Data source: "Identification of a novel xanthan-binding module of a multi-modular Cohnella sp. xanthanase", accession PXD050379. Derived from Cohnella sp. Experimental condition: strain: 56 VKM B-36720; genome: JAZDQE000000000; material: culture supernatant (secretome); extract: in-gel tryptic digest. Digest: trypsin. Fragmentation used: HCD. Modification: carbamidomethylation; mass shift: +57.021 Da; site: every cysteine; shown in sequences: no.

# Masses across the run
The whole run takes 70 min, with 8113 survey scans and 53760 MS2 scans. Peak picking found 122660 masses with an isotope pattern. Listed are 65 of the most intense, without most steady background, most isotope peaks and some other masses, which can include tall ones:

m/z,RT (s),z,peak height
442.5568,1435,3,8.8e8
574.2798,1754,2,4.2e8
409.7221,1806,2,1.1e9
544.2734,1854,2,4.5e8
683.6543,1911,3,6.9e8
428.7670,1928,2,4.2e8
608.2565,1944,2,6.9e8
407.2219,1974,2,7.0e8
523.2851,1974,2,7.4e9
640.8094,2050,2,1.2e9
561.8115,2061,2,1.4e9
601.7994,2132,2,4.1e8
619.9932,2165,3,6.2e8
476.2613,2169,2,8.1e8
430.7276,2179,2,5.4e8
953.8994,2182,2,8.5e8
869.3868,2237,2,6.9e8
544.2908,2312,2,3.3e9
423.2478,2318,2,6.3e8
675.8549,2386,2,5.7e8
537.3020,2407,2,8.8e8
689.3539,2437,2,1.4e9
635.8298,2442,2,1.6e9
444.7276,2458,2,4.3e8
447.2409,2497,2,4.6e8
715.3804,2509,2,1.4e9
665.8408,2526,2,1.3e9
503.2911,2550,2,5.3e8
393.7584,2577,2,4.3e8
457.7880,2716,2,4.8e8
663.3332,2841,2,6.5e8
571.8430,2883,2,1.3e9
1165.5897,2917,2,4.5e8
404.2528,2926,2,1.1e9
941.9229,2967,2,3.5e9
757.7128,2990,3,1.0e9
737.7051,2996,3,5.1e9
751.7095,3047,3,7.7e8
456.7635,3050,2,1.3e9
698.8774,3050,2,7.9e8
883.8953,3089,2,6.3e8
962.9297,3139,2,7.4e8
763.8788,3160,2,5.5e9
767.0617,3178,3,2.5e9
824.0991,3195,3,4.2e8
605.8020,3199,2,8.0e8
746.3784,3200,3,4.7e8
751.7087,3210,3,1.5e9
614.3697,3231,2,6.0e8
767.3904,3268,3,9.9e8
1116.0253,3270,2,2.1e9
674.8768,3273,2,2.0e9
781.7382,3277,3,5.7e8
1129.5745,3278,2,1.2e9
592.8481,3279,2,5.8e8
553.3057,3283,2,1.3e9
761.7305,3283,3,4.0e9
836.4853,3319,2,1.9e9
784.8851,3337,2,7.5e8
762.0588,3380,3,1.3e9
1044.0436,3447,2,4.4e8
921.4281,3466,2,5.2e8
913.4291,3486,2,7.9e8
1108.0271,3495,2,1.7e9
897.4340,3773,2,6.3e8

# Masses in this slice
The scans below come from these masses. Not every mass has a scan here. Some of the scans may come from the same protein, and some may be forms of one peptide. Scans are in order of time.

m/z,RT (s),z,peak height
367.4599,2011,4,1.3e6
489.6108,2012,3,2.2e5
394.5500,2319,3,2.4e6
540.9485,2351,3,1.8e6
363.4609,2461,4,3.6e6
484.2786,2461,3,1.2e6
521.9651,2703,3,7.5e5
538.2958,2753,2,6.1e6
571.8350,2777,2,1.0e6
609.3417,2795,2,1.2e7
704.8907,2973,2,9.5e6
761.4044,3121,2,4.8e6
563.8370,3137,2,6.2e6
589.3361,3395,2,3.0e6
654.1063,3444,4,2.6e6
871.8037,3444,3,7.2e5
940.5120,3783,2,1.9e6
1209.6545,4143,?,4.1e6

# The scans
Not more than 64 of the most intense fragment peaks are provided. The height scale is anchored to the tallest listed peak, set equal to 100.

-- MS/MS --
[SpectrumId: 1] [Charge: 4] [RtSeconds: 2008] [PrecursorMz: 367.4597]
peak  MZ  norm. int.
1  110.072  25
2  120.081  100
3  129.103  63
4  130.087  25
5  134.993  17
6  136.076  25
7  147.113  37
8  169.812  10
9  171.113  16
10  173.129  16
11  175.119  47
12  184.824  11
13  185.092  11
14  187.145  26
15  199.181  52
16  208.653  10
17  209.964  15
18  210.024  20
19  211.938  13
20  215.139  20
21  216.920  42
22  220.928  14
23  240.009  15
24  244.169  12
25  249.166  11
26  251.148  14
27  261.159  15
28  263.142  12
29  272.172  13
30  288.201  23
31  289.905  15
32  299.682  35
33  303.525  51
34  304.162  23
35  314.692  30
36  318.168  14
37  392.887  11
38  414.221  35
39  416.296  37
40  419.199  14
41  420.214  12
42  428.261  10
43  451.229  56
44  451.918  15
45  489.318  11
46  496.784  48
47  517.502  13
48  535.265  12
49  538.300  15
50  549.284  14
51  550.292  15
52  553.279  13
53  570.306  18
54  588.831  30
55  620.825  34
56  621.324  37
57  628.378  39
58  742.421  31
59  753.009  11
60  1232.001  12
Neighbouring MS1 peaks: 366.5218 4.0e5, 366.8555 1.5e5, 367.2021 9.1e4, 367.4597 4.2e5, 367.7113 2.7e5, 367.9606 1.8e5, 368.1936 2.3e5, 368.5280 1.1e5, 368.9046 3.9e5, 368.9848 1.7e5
Hits:
#1 IITM[Oxidation]HINPDKIR (firm)
Source protein: Polyribonucleotide nucleotidyltransferase (pnp, A0ABT6TIN8, Cohnella hashimotonis)
Labelled peaks:
- y1+, 175.12
- y2+, 288.20
- y3+, 416.30
- y3++, 208.65
- y5+, 628.38
- y5++, 314.69
- y6+, 742.42
- y7++, 428.26
- y8++, 496.78
- y9++, 570.31
- y10++, 620.83
- y10+++, 414.22
- y11+++, 451.92
- y10-CH4SO++, 588.83
- a2+, 199.18
- immonium H, 110.07
- y10++ M+1, 621.32

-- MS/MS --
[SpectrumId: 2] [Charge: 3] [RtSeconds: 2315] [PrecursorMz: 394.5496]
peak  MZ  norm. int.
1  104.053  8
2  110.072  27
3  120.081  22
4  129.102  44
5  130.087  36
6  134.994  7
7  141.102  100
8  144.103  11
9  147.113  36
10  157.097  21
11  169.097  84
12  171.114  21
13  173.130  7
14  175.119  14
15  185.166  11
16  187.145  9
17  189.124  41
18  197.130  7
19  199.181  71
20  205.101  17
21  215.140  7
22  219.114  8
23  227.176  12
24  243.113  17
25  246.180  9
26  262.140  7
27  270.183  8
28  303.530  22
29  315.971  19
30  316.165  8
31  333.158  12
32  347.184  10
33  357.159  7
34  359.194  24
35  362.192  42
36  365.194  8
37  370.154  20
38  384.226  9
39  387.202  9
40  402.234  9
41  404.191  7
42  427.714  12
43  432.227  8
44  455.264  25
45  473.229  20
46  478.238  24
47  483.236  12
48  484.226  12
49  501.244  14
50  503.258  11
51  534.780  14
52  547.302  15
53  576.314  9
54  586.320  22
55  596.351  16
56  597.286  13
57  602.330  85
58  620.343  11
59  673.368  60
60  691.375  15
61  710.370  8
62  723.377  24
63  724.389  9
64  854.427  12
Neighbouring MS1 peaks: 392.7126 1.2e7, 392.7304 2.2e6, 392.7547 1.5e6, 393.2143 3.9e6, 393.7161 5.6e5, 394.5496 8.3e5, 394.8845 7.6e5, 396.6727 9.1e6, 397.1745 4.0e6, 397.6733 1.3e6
Hits:
#1 IITMHINPDK (firm)
Source protein: Polyribonucleotide nucleotidyltransferase (pnp, A0ABT6TIN8, Cohnella hashimotonis)
Labelled peaks:
- y1+, 147.11
- y2+, 262.14
- y3+, 359.19
- y5+, 586.32
- y6+, 723.38
- y6++, 362.19
- y7+, 854.43
- y7++, 427.71
- y8++, 478.24
- y9++, 534.78
- b2+, 227.18
- y1-H2O+, 129.10
- y1-NH3+, 130.09
- a2+, 199.18
- internal HIN, 365.19
- internal TMH, 370.15
- internal ITMH, 483.24
- immonium M, 104.05
- immonium H, 110.07

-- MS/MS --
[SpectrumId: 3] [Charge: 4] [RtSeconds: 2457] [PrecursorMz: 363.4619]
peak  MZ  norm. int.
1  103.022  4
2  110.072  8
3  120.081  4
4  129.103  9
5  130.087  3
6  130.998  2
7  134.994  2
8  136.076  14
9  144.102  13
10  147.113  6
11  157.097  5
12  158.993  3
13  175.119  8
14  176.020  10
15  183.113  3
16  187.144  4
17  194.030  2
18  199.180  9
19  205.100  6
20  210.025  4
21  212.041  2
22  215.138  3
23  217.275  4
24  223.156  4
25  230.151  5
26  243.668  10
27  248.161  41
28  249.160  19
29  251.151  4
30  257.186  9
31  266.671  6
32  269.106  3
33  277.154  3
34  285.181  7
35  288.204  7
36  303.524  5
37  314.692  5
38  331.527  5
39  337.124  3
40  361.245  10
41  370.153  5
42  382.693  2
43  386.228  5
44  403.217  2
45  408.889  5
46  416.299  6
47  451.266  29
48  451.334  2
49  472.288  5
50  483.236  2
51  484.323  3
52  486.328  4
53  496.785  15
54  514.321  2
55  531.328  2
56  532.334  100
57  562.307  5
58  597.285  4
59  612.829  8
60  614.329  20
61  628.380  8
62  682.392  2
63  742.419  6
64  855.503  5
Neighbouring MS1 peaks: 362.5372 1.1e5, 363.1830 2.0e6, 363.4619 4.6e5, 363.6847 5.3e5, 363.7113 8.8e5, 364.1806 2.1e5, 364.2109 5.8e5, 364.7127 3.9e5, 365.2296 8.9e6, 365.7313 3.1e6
Relative to scan 1, this peptide measures about 15.99 Da lighter. Shared peaks include scan 1's y1+, y2+, y3+, y5+, y5++, y6+ and y8++. Moved by the same mass, divided by the ion's charge: scan 1's y9++ to 562.31, y10++ to 612.83, y10+++ to 408.89.
Hits:
#1 IITMHINPDKIR (firm)
Source protein: Polyribonucleotide nucleotidyltransferase (pnp, A0ABT6TIN8, Cohnella hashimotonis)
Labelled peaks:
- y1+, 175.12
- y2+, 288.20
- y3+, 416.30
- y4+, 531.33
- y5+, 628.38
- y5++, 314.69
- y6+, 742.42
- y7+, 855.50
- y8++, 496.79
- y8+++, 331.53
- y9++, 562.31
- y10++, 612.83
- y10+++, 408.89
- a2+, 199.18
- immonium H, 110.07

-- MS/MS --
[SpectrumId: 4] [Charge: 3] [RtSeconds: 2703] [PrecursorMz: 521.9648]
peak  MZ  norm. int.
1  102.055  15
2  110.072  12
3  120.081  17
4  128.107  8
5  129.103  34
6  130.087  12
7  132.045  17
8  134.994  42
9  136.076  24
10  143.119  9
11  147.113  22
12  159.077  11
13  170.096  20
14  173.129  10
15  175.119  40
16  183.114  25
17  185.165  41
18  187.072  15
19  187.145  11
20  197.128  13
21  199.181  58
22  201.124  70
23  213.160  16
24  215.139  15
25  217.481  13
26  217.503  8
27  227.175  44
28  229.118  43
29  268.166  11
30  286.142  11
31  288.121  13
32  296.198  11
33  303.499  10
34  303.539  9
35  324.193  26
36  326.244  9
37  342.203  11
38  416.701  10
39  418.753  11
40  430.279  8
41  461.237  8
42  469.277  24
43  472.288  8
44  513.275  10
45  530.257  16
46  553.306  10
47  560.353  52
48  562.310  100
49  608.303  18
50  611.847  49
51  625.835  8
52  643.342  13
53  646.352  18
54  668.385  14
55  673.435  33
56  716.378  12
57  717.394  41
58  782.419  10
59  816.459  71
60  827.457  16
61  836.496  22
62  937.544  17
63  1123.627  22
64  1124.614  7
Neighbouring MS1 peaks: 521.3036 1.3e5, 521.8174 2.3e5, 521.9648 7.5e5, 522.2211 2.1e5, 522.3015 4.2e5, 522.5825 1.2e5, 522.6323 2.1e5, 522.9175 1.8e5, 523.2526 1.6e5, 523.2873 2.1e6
Hits:
#1 EVIVGETYLGTVKR (firm)
Source protein: Polyribonucleotide nucleotidyltransferase (pnp, A0ABT6TIN8, Cohnella hashimotonis)
Labelled peaks:
- y1+, 175.12
- y5+, 560.35
- y6+, 673.44
- y7+, 836.50
- y7++, 418.75
- y8+, 937.54
- y8++, 469.28
- y10++, 562.31
- y11++, 611.85
- y12++, 668.39
- b2+, 229.12
- b3+, 342.20
- y10-H2O++, 553.31
- b3-H2O+, 324.19
- a1+, 102.06
- a2+, 201.12
- internal GT, 159.08
- internal VI-CO, 185.17
- internal GE, 187.07
- internal VI, 213.16
- internal VGE, 286.14
- internal GET, 288.12
- immonium Y, 136.08

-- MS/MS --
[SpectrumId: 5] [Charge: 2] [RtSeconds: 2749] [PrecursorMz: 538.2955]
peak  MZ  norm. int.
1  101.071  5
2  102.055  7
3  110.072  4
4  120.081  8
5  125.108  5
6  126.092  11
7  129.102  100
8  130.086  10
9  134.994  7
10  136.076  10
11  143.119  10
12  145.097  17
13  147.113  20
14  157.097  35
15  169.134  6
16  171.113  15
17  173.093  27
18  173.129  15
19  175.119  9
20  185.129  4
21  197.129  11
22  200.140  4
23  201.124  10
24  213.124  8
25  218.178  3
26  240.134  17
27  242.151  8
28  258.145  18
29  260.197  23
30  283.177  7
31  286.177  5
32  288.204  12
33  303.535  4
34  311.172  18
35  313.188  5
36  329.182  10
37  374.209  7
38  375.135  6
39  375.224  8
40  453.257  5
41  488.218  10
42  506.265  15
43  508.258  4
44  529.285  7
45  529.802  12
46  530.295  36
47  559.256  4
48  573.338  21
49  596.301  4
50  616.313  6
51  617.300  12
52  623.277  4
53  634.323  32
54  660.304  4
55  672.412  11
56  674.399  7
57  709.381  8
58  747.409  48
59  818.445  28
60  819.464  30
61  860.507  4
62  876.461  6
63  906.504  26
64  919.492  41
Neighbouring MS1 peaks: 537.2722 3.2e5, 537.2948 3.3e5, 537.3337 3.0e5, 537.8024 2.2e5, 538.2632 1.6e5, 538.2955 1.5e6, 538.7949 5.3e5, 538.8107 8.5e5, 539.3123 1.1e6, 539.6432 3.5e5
Hits:
#1 GVTAIQMDIK (firm)
Source protein: Polyribonucleotide nucleotidyltransferase (pnp, A0ABT6TIN8, Cohnella hashimotonis)
Labelled peaks:
- y1+, 147.11
- y2+, 260.20
- y3+, 375.22
- y4+, 506.27
- y5+, 634.32
- y6+, 747.41
- y6++, 374.21
- y7+, 818.45
- y8+, 919.49
- b2+, 157.10
- b3+, 258.15
- b4+, 329.18
- y1-NH3+, 130.09
- y5-H2O+, 616.31
- y5-NH3+, 617.30
- b3-H2O+, 240.13
- b4-H2O+, 311.17
- a2+, 129.10
- precursor-H2O++, 529.29
- internal TA-CO, 145.10
- internal TA, 173.09
- internal VT-CO, 173.13
- internal AI, 185.13
- internal VT, 201.12
- internal IQ, 242.15
- internal TAI, 286.18
- internal AIQ, 313.19
- internal QMD, 375.14
- internal IQMD, 488.22
- immonium Q, 101.07

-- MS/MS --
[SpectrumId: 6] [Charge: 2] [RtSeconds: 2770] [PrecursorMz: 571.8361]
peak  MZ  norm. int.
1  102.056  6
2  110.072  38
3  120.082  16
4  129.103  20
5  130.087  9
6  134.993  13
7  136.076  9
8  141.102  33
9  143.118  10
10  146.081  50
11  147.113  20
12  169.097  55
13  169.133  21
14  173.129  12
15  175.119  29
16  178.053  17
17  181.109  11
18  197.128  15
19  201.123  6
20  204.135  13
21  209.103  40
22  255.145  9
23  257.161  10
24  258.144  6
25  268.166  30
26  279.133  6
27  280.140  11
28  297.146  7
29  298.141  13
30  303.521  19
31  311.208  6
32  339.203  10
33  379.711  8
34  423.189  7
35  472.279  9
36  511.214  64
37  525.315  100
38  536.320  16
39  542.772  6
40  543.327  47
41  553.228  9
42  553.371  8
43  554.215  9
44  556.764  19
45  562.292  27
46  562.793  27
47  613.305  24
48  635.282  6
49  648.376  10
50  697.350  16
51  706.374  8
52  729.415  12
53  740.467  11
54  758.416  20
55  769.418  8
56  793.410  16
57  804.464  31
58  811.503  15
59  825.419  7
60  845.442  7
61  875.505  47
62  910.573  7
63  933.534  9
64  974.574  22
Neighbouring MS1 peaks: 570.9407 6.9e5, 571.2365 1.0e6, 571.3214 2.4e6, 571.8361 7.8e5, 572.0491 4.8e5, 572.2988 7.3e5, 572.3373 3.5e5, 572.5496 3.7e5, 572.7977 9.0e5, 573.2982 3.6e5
Hits:
#1 APVAGVAM[Oxidation]GLIK (firm)
Source protein: Polyribonucleotide nucleotidyltransferase (pnp, A0ABT6TIN8, Cohnella hashimotonis)
Labelled peaks:
- y1+, 147.11
- y6+, 648.38
- y8+, 804.46
- y9+, 875.51
- y10+, 974.57
- y11++, 536.32
- b2+, 169.10
- b3+, 268.17
- b4+, 339.20
- y1-H2O+, 129.10
- y1-NH3+, 130.09
- y8-CH4SO+, 740.47
- y9-CH4SO+, 811.50
- y10-CH4SO+, 910.57
- a2+, 141.10
- a4+, 311.21

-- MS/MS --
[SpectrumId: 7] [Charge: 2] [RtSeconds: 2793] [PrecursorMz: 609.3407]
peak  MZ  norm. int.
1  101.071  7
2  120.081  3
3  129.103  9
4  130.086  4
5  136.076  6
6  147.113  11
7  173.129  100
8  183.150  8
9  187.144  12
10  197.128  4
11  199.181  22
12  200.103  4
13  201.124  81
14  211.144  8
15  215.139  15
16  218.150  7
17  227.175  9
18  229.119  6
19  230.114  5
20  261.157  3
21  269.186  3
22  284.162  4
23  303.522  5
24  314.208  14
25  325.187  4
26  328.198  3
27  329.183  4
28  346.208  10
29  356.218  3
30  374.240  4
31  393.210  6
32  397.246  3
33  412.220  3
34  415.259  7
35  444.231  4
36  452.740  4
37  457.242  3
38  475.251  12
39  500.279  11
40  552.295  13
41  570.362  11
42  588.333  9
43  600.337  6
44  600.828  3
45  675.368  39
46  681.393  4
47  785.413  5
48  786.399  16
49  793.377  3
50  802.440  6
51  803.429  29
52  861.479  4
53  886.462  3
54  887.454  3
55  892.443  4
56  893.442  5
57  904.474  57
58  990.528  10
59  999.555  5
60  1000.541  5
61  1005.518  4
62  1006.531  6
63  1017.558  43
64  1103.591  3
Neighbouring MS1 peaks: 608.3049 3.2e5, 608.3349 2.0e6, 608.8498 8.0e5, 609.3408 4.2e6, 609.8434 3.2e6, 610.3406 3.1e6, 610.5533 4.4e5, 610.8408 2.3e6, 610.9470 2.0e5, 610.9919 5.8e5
Hits:
#1 SILTQSLEQAK (firm)
Source protein: Polyribonucleotide nucleotidyltransferase (pnp, A0ABT6TIN8, Cohnella hashimotonis)
Labelled peaks:
- y1+, 147.11
- y2+, 218.15
- y3+, 346.21
- y4+, 475.25
- y5+, 588.33
- y6+, 675.37
- y7+, 803.43
- y8+, 904.47
- y8++, 452.74
- y9+, 1017.56
- b2+, 201.12
- b3+, 314.21
- b4+, 415.26
- y1-H2O+, 129.10
- y1-NH3+, 130.09
- y3-H2O+, 328.20
- y3-NH3+, 329.18
- y4-H2O+, 457.24
- y7-H2O+, 785.41
- y7-NH3+, 786.40
- y7-H2O++, 393.21
- y8-H2O+, 886.46
- y8-NH3+, 887.45
- y8-NH3++, 444.23
- y9-H2O+, 999.56
- y9-H2O++, 500.28
- b4-H2O+, 397.25
- a2+, 173.13
- precursor-H2O++, 600.34
- precursor-NH3++, 600.83
- internal LT-CO, 187.14
- internal LT-H2O, 197.13
- internal IL-CO, 199.18
- internal QA, 200.10
- internal LT, 215.14
- internal IL, 227.18
- internal TQ, 230.11
- immonium Q, 101.07

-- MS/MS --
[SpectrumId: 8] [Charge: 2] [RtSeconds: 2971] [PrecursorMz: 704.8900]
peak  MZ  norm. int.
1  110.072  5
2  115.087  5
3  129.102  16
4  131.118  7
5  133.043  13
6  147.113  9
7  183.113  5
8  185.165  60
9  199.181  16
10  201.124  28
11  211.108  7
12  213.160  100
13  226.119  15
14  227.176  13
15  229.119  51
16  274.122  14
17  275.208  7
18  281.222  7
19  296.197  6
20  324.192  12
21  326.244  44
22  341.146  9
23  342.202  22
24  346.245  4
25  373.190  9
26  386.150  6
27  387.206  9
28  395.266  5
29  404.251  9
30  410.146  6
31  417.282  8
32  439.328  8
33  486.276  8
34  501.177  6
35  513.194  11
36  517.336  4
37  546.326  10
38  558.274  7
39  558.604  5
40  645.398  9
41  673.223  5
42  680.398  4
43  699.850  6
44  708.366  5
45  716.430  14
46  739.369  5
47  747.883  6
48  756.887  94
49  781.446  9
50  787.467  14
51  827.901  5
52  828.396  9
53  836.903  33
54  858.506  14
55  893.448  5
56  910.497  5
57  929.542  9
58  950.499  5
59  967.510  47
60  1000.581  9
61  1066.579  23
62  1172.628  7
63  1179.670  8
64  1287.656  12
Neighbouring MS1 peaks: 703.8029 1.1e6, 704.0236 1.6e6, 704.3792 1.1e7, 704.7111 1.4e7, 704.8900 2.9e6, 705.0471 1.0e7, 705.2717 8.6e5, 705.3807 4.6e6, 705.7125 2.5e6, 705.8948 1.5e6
Hits:
#1 EVIVGETYLGTVK selected as M+1 (firm)
Source protein: Polyribonucleotide nucleotidyltransferase (pnp, A0ABT6TIN8, Cohnella hashimotonis)
Labelled peaks:
- y1+, 147.11
- y4+, 404.25
- y5+, 517.34
- y6+, 680.40
- y7+, 781.45
- y8+, 910.50
- y9+, 967.51
- y10+, 1066.58
- y11+, 1179.67
- b2+, 229.12
- b3+, 342.20
- y1-H2O+, 129.10
- b2-H2O+, 211.11
- b3-H2O+, 324.19
- a2+, 201.12

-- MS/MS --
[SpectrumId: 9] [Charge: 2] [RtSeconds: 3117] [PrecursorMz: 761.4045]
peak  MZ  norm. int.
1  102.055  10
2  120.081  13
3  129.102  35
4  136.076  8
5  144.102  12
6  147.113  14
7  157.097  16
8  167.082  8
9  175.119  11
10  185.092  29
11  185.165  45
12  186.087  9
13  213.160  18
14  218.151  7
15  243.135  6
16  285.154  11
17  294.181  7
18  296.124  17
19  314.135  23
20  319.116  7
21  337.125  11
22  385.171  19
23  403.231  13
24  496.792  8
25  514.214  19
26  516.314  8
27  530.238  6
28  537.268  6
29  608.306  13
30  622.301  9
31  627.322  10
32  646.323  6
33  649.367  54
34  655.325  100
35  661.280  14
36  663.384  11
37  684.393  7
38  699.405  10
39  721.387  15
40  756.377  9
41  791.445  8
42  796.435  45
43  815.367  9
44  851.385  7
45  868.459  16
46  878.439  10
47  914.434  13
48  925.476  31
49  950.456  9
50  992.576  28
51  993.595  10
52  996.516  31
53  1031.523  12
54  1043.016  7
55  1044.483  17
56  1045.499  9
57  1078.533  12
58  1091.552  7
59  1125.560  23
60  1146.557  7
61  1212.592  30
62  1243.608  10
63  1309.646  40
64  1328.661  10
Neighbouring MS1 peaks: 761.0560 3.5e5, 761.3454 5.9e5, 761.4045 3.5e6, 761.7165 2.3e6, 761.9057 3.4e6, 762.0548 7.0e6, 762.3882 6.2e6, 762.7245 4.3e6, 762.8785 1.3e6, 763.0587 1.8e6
Hits:
#1 VIPSEAEFPYTIR (firm)
Source protein: Polyribonucleotide nucleotidyltransferase (pnp, A0ABT6TIN8, Cohnella hashimotonis)
Labelled peaks:
- y1+, 175.12
- y5+, 649.37
- y6+, 796.44
- y7+, 925.48
- y8+, 996.52
- y9+, 1125.56
- y10+, 1212.59
- y11+, 1309.65
- y11++, 655.33
- b2+, 213.16
- y11-H2O++, 646.32
- a2+, 185.17
- internal PS-CO, 157.10
- internal PS-H2O, 167.08
- internal PS, 185.09
- internal PSE-H2O, 296.12
- internal PSE, 314.14
- internal PSEA, 385.17
- internal PSEAE, 514.21
- internal PSEAEF, 661.28
- immonium E, 102.06
- immonium F, 120.08
- immonium Y, 136.08

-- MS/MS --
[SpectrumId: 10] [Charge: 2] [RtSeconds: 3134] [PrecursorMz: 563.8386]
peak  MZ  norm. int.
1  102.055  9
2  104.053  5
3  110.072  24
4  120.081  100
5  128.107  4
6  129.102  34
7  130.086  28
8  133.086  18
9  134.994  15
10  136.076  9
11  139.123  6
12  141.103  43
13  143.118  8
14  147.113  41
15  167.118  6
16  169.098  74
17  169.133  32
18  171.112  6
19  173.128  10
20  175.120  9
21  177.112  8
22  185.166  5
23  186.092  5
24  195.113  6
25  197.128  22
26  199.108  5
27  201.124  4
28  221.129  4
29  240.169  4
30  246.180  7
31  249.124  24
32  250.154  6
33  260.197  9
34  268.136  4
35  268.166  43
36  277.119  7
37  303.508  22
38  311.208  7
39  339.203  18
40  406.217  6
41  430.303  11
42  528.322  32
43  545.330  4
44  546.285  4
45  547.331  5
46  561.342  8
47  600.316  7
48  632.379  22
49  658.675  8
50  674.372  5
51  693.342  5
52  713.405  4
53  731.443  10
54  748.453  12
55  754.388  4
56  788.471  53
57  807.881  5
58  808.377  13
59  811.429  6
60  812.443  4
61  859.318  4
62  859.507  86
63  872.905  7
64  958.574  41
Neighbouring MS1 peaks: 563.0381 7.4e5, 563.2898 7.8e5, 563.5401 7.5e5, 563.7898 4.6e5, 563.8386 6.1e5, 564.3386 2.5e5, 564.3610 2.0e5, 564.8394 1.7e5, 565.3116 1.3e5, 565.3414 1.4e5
Against scan 6, this peptide measures about 15.99 Da lighter. Shared peaks include scan 6's b2+, b3+, b4+ and y1+. Shifted by that mass, divided by the ion's charge: that scan's y6+ to 632.38, y8+ to 788.47, y9+ to 859.51, y10+ to 958.57, y11++ to 528.32.
Hits:
#1 APVAGVAMGLIK (firm)
Source protein: Polyribonucleotide nucleotidyltransferase (pnp, A0ABT6TIN8, Cohnella hashimotonis)
Labelled peaks:
- y1+, 147.11
- y2+, 260.20
- y4+, 430.30
- y5+, 561.34
- y6+, 632.38
- y7+, 731.44
- y8+, 788.47
- y9+, 859.51
- y10+, 958.57
- y11++, 528.32
- b2+, 169.10
- b3+, 268.17
- b4+, 339.20
- b9+, 754.39
- y1-H2O+, 129.10
- y1-NH3+, 130.09
- b3-H2O+, 250.15
- a2+, 141.10
- a3+, 240.17
- a4+, 311.21
- internal VA-CO, 143.12
- internal PV-CO, 169.13
- internal VA, 171.11
- internal PV, 197.13
- immonium M, 104.05

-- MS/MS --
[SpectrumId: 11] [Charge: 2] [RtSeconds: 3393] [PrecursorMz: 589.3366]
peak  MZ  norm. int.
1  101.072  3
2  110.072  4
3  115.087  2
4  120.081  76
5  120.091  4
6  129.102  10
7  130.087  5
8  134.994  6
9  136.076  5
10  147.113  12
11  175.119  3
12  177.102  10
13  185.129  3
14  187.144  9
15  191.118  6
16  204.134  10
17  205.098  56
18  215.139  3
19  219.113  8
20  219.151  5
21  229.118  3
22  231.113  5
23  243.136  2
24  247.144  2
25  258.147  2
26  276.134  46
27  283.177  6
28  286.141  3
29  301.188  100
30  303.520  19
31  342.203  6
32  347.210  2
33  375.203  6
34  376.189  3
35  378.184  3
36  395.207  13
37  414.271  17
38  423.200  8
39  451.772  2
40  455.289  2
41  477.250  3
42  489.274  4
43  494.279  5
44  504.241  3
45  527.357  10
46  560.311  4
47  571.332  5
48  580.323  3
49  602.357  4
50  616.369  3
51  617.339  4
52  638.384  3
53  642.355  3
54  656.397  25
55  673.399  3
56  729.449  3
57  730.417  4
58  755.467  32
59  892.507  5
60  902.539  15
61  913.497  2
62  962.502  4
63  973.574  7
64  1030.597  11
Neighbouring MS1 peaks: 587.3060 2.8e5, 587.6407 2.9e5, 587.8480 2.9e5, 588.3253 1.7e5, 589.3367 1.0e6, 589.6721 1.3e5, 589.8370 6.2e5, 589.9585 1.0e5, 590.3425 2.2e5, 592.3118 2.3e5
Hits:
#1 FGAFVEILPGK (firm)
Source protein: Polyribonucleotide nucleotidyltransferase (pnp, A0ABT6TIN8, Cohnella hashimotonis)
Labelled peaks:
- y1+, 147.11
- y2+, 204.13
- y3+, 301.19
- y4+, 414.27
- y5+, 527.36
- y6+, 656.40
- y7+, 755.47
- y8+, 902.54
- y8++, 451.77
- y9+, 973.57
- y10+, 1030.60
- b2+, 205.10
- b3+, 276.13
- b4+, 423.20
- y1-H2O+, 129.10
- y1-NH3+, 130.09
- y3-H2O+, 283.18
- y6-H2O+, 638.38
- a2+, 177.10
- a4+, 395.21
- internal AF-CO, 191.12
- internal EI-CO, 215.14
- internal AF, 219.11
- internal FV-CO, 219.15
- internal VE, 229.12
- internal EI, 243.14
- internal FV, 247.14
- internal VEI, 342.20
- internal GAFV, 375.20
- internal FVE, 376.19
- internal VEIL, 455.29
- internal FVEI, 489.27
- immonium F, 120.08

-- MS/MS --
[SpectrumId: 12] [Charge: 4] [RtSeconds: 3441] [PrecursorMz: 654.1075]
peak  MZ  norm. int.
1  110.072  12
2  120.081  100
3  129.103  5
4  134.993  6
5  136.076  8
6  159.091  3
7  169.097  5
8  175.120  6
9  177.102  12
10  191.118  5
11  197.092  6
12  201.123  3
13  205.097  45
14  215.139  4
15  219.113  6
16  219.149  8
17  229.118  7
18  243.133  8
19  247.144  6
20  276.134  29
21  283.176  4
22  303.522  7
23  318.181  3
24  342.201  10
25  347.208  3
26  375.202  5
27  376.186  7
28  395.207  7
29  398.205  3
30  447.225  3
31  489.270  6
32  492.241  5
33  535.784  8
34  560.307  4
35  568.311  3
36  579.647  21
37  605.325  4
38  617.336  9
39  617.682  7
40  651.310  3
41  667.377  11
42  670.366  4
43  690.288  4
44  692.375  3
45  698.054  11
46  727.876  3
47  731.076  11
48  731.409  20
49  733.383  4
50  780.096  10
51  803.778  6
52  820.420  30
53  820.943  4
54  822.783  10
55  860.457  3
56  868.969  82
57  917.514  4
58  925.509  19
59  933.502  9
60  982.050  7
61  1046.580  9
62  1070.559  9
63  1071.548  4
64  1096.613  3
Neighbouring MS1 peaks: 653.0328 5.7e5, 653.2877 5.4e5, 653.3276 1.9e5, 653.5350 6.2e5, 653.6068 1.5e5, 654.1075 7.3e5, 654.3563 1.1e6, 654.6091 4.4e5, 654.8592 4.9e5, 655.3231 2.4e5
Hits:
#1 FGAFVEILPGKDGLVHISQLSTER (firm)
Source protein: Polyribonucleotide nucleotidyltransferase (pnp, A0ABT6TIN8, Cohnella hashimotonis)
Labelled peaks:
- y1+, 175.12
- y4+, 492.24
- y5+, 605.33
- y6+, 733.38
- y7+, 820.42
- y8+, 933.50
- y9+, 1070.56
- y9++, 535.78
- y12++, 670.37
- y13++, 727.88
- y16++, 868.97
- y16+++, 579.65
- y17++, 925.51
- y17+++, 617.34
- y18++, 982.05
- y19++, 1046.58
- y19+++, 698.05
- y20+++, 731.08
- y21+++, 780.10
- y22+++, 803.78
- y23+++, 822.78
- b2+, 205.10
- b3+, 276.13
- b6+, 651.31
- y16-NH3++, 860.46
- a2+, 177.10
- internal AF-CO, 191.12
- internal IS, 201.12
- internal EI-CO, 215.14
- internal AF, 219.11
- internal FV-CO, 219.15
- internal VE, 229.12
- internal EI, 243.13
- internal FV, 247.14
- internal PGK, 283.18
- internal AFV, 318.18
- internal VEI, 342.20
- internal GAFV, 375.20
- internal FVE, 376.19
- internal PGKD, 398.21
- internal AFVE, 447.23
- internal FVEI, 489.27
- internal PGKDGL, 568.31
- immonium H, 110.07
- immonium F, 120.08
- y20+++ M+1, 731.41

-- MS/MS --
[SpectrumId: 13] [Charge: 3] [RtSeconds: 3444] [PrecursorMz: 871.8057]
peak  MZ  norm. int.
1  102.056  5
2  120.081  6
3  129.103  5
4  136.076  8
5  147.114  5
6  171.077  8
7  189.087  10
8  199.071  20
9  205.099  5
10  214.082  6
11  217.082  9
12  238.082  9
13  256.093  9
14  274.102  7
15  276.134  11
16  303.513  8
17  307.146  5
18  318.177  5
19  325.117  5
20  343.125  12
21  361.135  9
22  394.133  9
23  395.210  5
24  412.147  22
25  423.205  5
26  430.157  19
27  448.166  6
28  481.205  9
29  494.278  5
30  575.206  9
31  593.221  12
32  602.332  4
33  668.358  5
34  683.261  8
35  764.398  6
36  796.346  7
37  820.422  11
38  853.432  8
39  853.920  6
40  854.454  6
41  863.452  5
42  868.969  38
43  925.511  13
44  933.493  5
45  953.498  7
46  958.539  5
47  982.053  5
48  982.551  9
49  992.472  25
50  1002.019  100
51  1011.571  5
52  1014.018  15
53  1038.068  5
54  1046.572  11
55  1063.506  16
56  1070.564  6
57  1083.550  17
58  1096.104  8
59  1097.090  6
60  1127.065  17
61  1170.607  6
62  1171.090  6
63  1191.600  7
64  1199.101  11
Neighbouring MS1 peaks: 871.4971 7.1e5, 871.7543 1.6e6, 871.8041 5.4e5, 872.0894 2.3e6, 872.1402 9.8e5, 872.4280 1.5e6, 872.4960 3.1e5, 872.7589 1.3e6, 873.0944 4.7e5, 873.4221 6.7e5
Same neutral mass as scan 12, at another charge and at about the same time. Recurring here: that scan's b3+, y7+, y8+, y9+, y16++, y17++, y18++ and y19++.
Hits:
#1 FGAFVEILPGKDGLVHISQLSTER (good)
Source protein: Polyribonucleotide nucleotidyltransferase (pnp, A0ABT6TIN8, Cohnella hashimotonis)
Labelled peaks:
- y7+, 820.42
- y8+, 933.49
- y9+, 1070.56
- y16++, 868.97
- y17++, 925.51
- y18++, 982.05
- y19++, 1046.57
- y20++, 1096.10
- b2+, 205.10
- b3+, 276.13
- b4+, 423.21
- b7+, 764.40
- y19-NH3++, 1038.07
- a4+, 395.21
- immonium E, 102.06
- immonium F, 120.08
- y18++ M+1, 982.55

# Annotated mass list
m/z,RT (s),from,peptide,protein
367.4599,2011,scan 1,IITM[Oxidation]HINPDKIR,pnp
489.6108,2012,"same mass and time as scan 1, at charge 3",IITM[Oxidation]HINPDKIR,pnp
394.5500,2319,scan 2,IITMHINPDK,pnp
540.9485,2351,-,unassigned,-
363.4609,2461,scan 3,IITMHINPDKIR,pnp
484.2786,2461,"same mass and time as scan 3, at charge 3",IITMHINPDKIR,pnp
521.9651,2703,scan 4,EVIVGETYLGTVKR,pnp
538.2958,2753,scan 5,GVTAIQMDIK,pnp
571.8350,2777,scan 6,APVAGVAM[Oxidation]GLIK,pnp
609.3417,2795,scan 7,SILTQSLEQAK,pnp
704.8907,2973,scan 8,EVIVGETYLGTVK selected as M+1,pnp
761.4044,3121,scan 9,VIPSEAEFPYTIR,pnp
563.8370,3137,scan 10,APVAGVAMGLIK,pnp
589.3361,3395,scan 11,FGAFVEILPGK,pnp
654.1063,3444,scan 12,FGAFVEILPGKDGLVHISQLSTER,pnp
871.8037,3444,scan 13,FGAFVEILPGKDGLVHISQLSTER,pnp
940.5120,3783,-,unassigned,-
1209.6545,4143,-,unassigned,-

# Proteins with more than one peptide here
- Scans 1, 2, 3, 4, 5, 6, 7, 8, 9, 10, 11, 12 and 13: 10 peptides of Polyribonucleotide nucleotidyltransferase (pnp, A0ABT6TIN8, Cohnella hashimotonis). These scans cover residues 413-425, 458-469, 500-509, 516-526, 554-565, 617-630 and 634-657 of its 700 residues.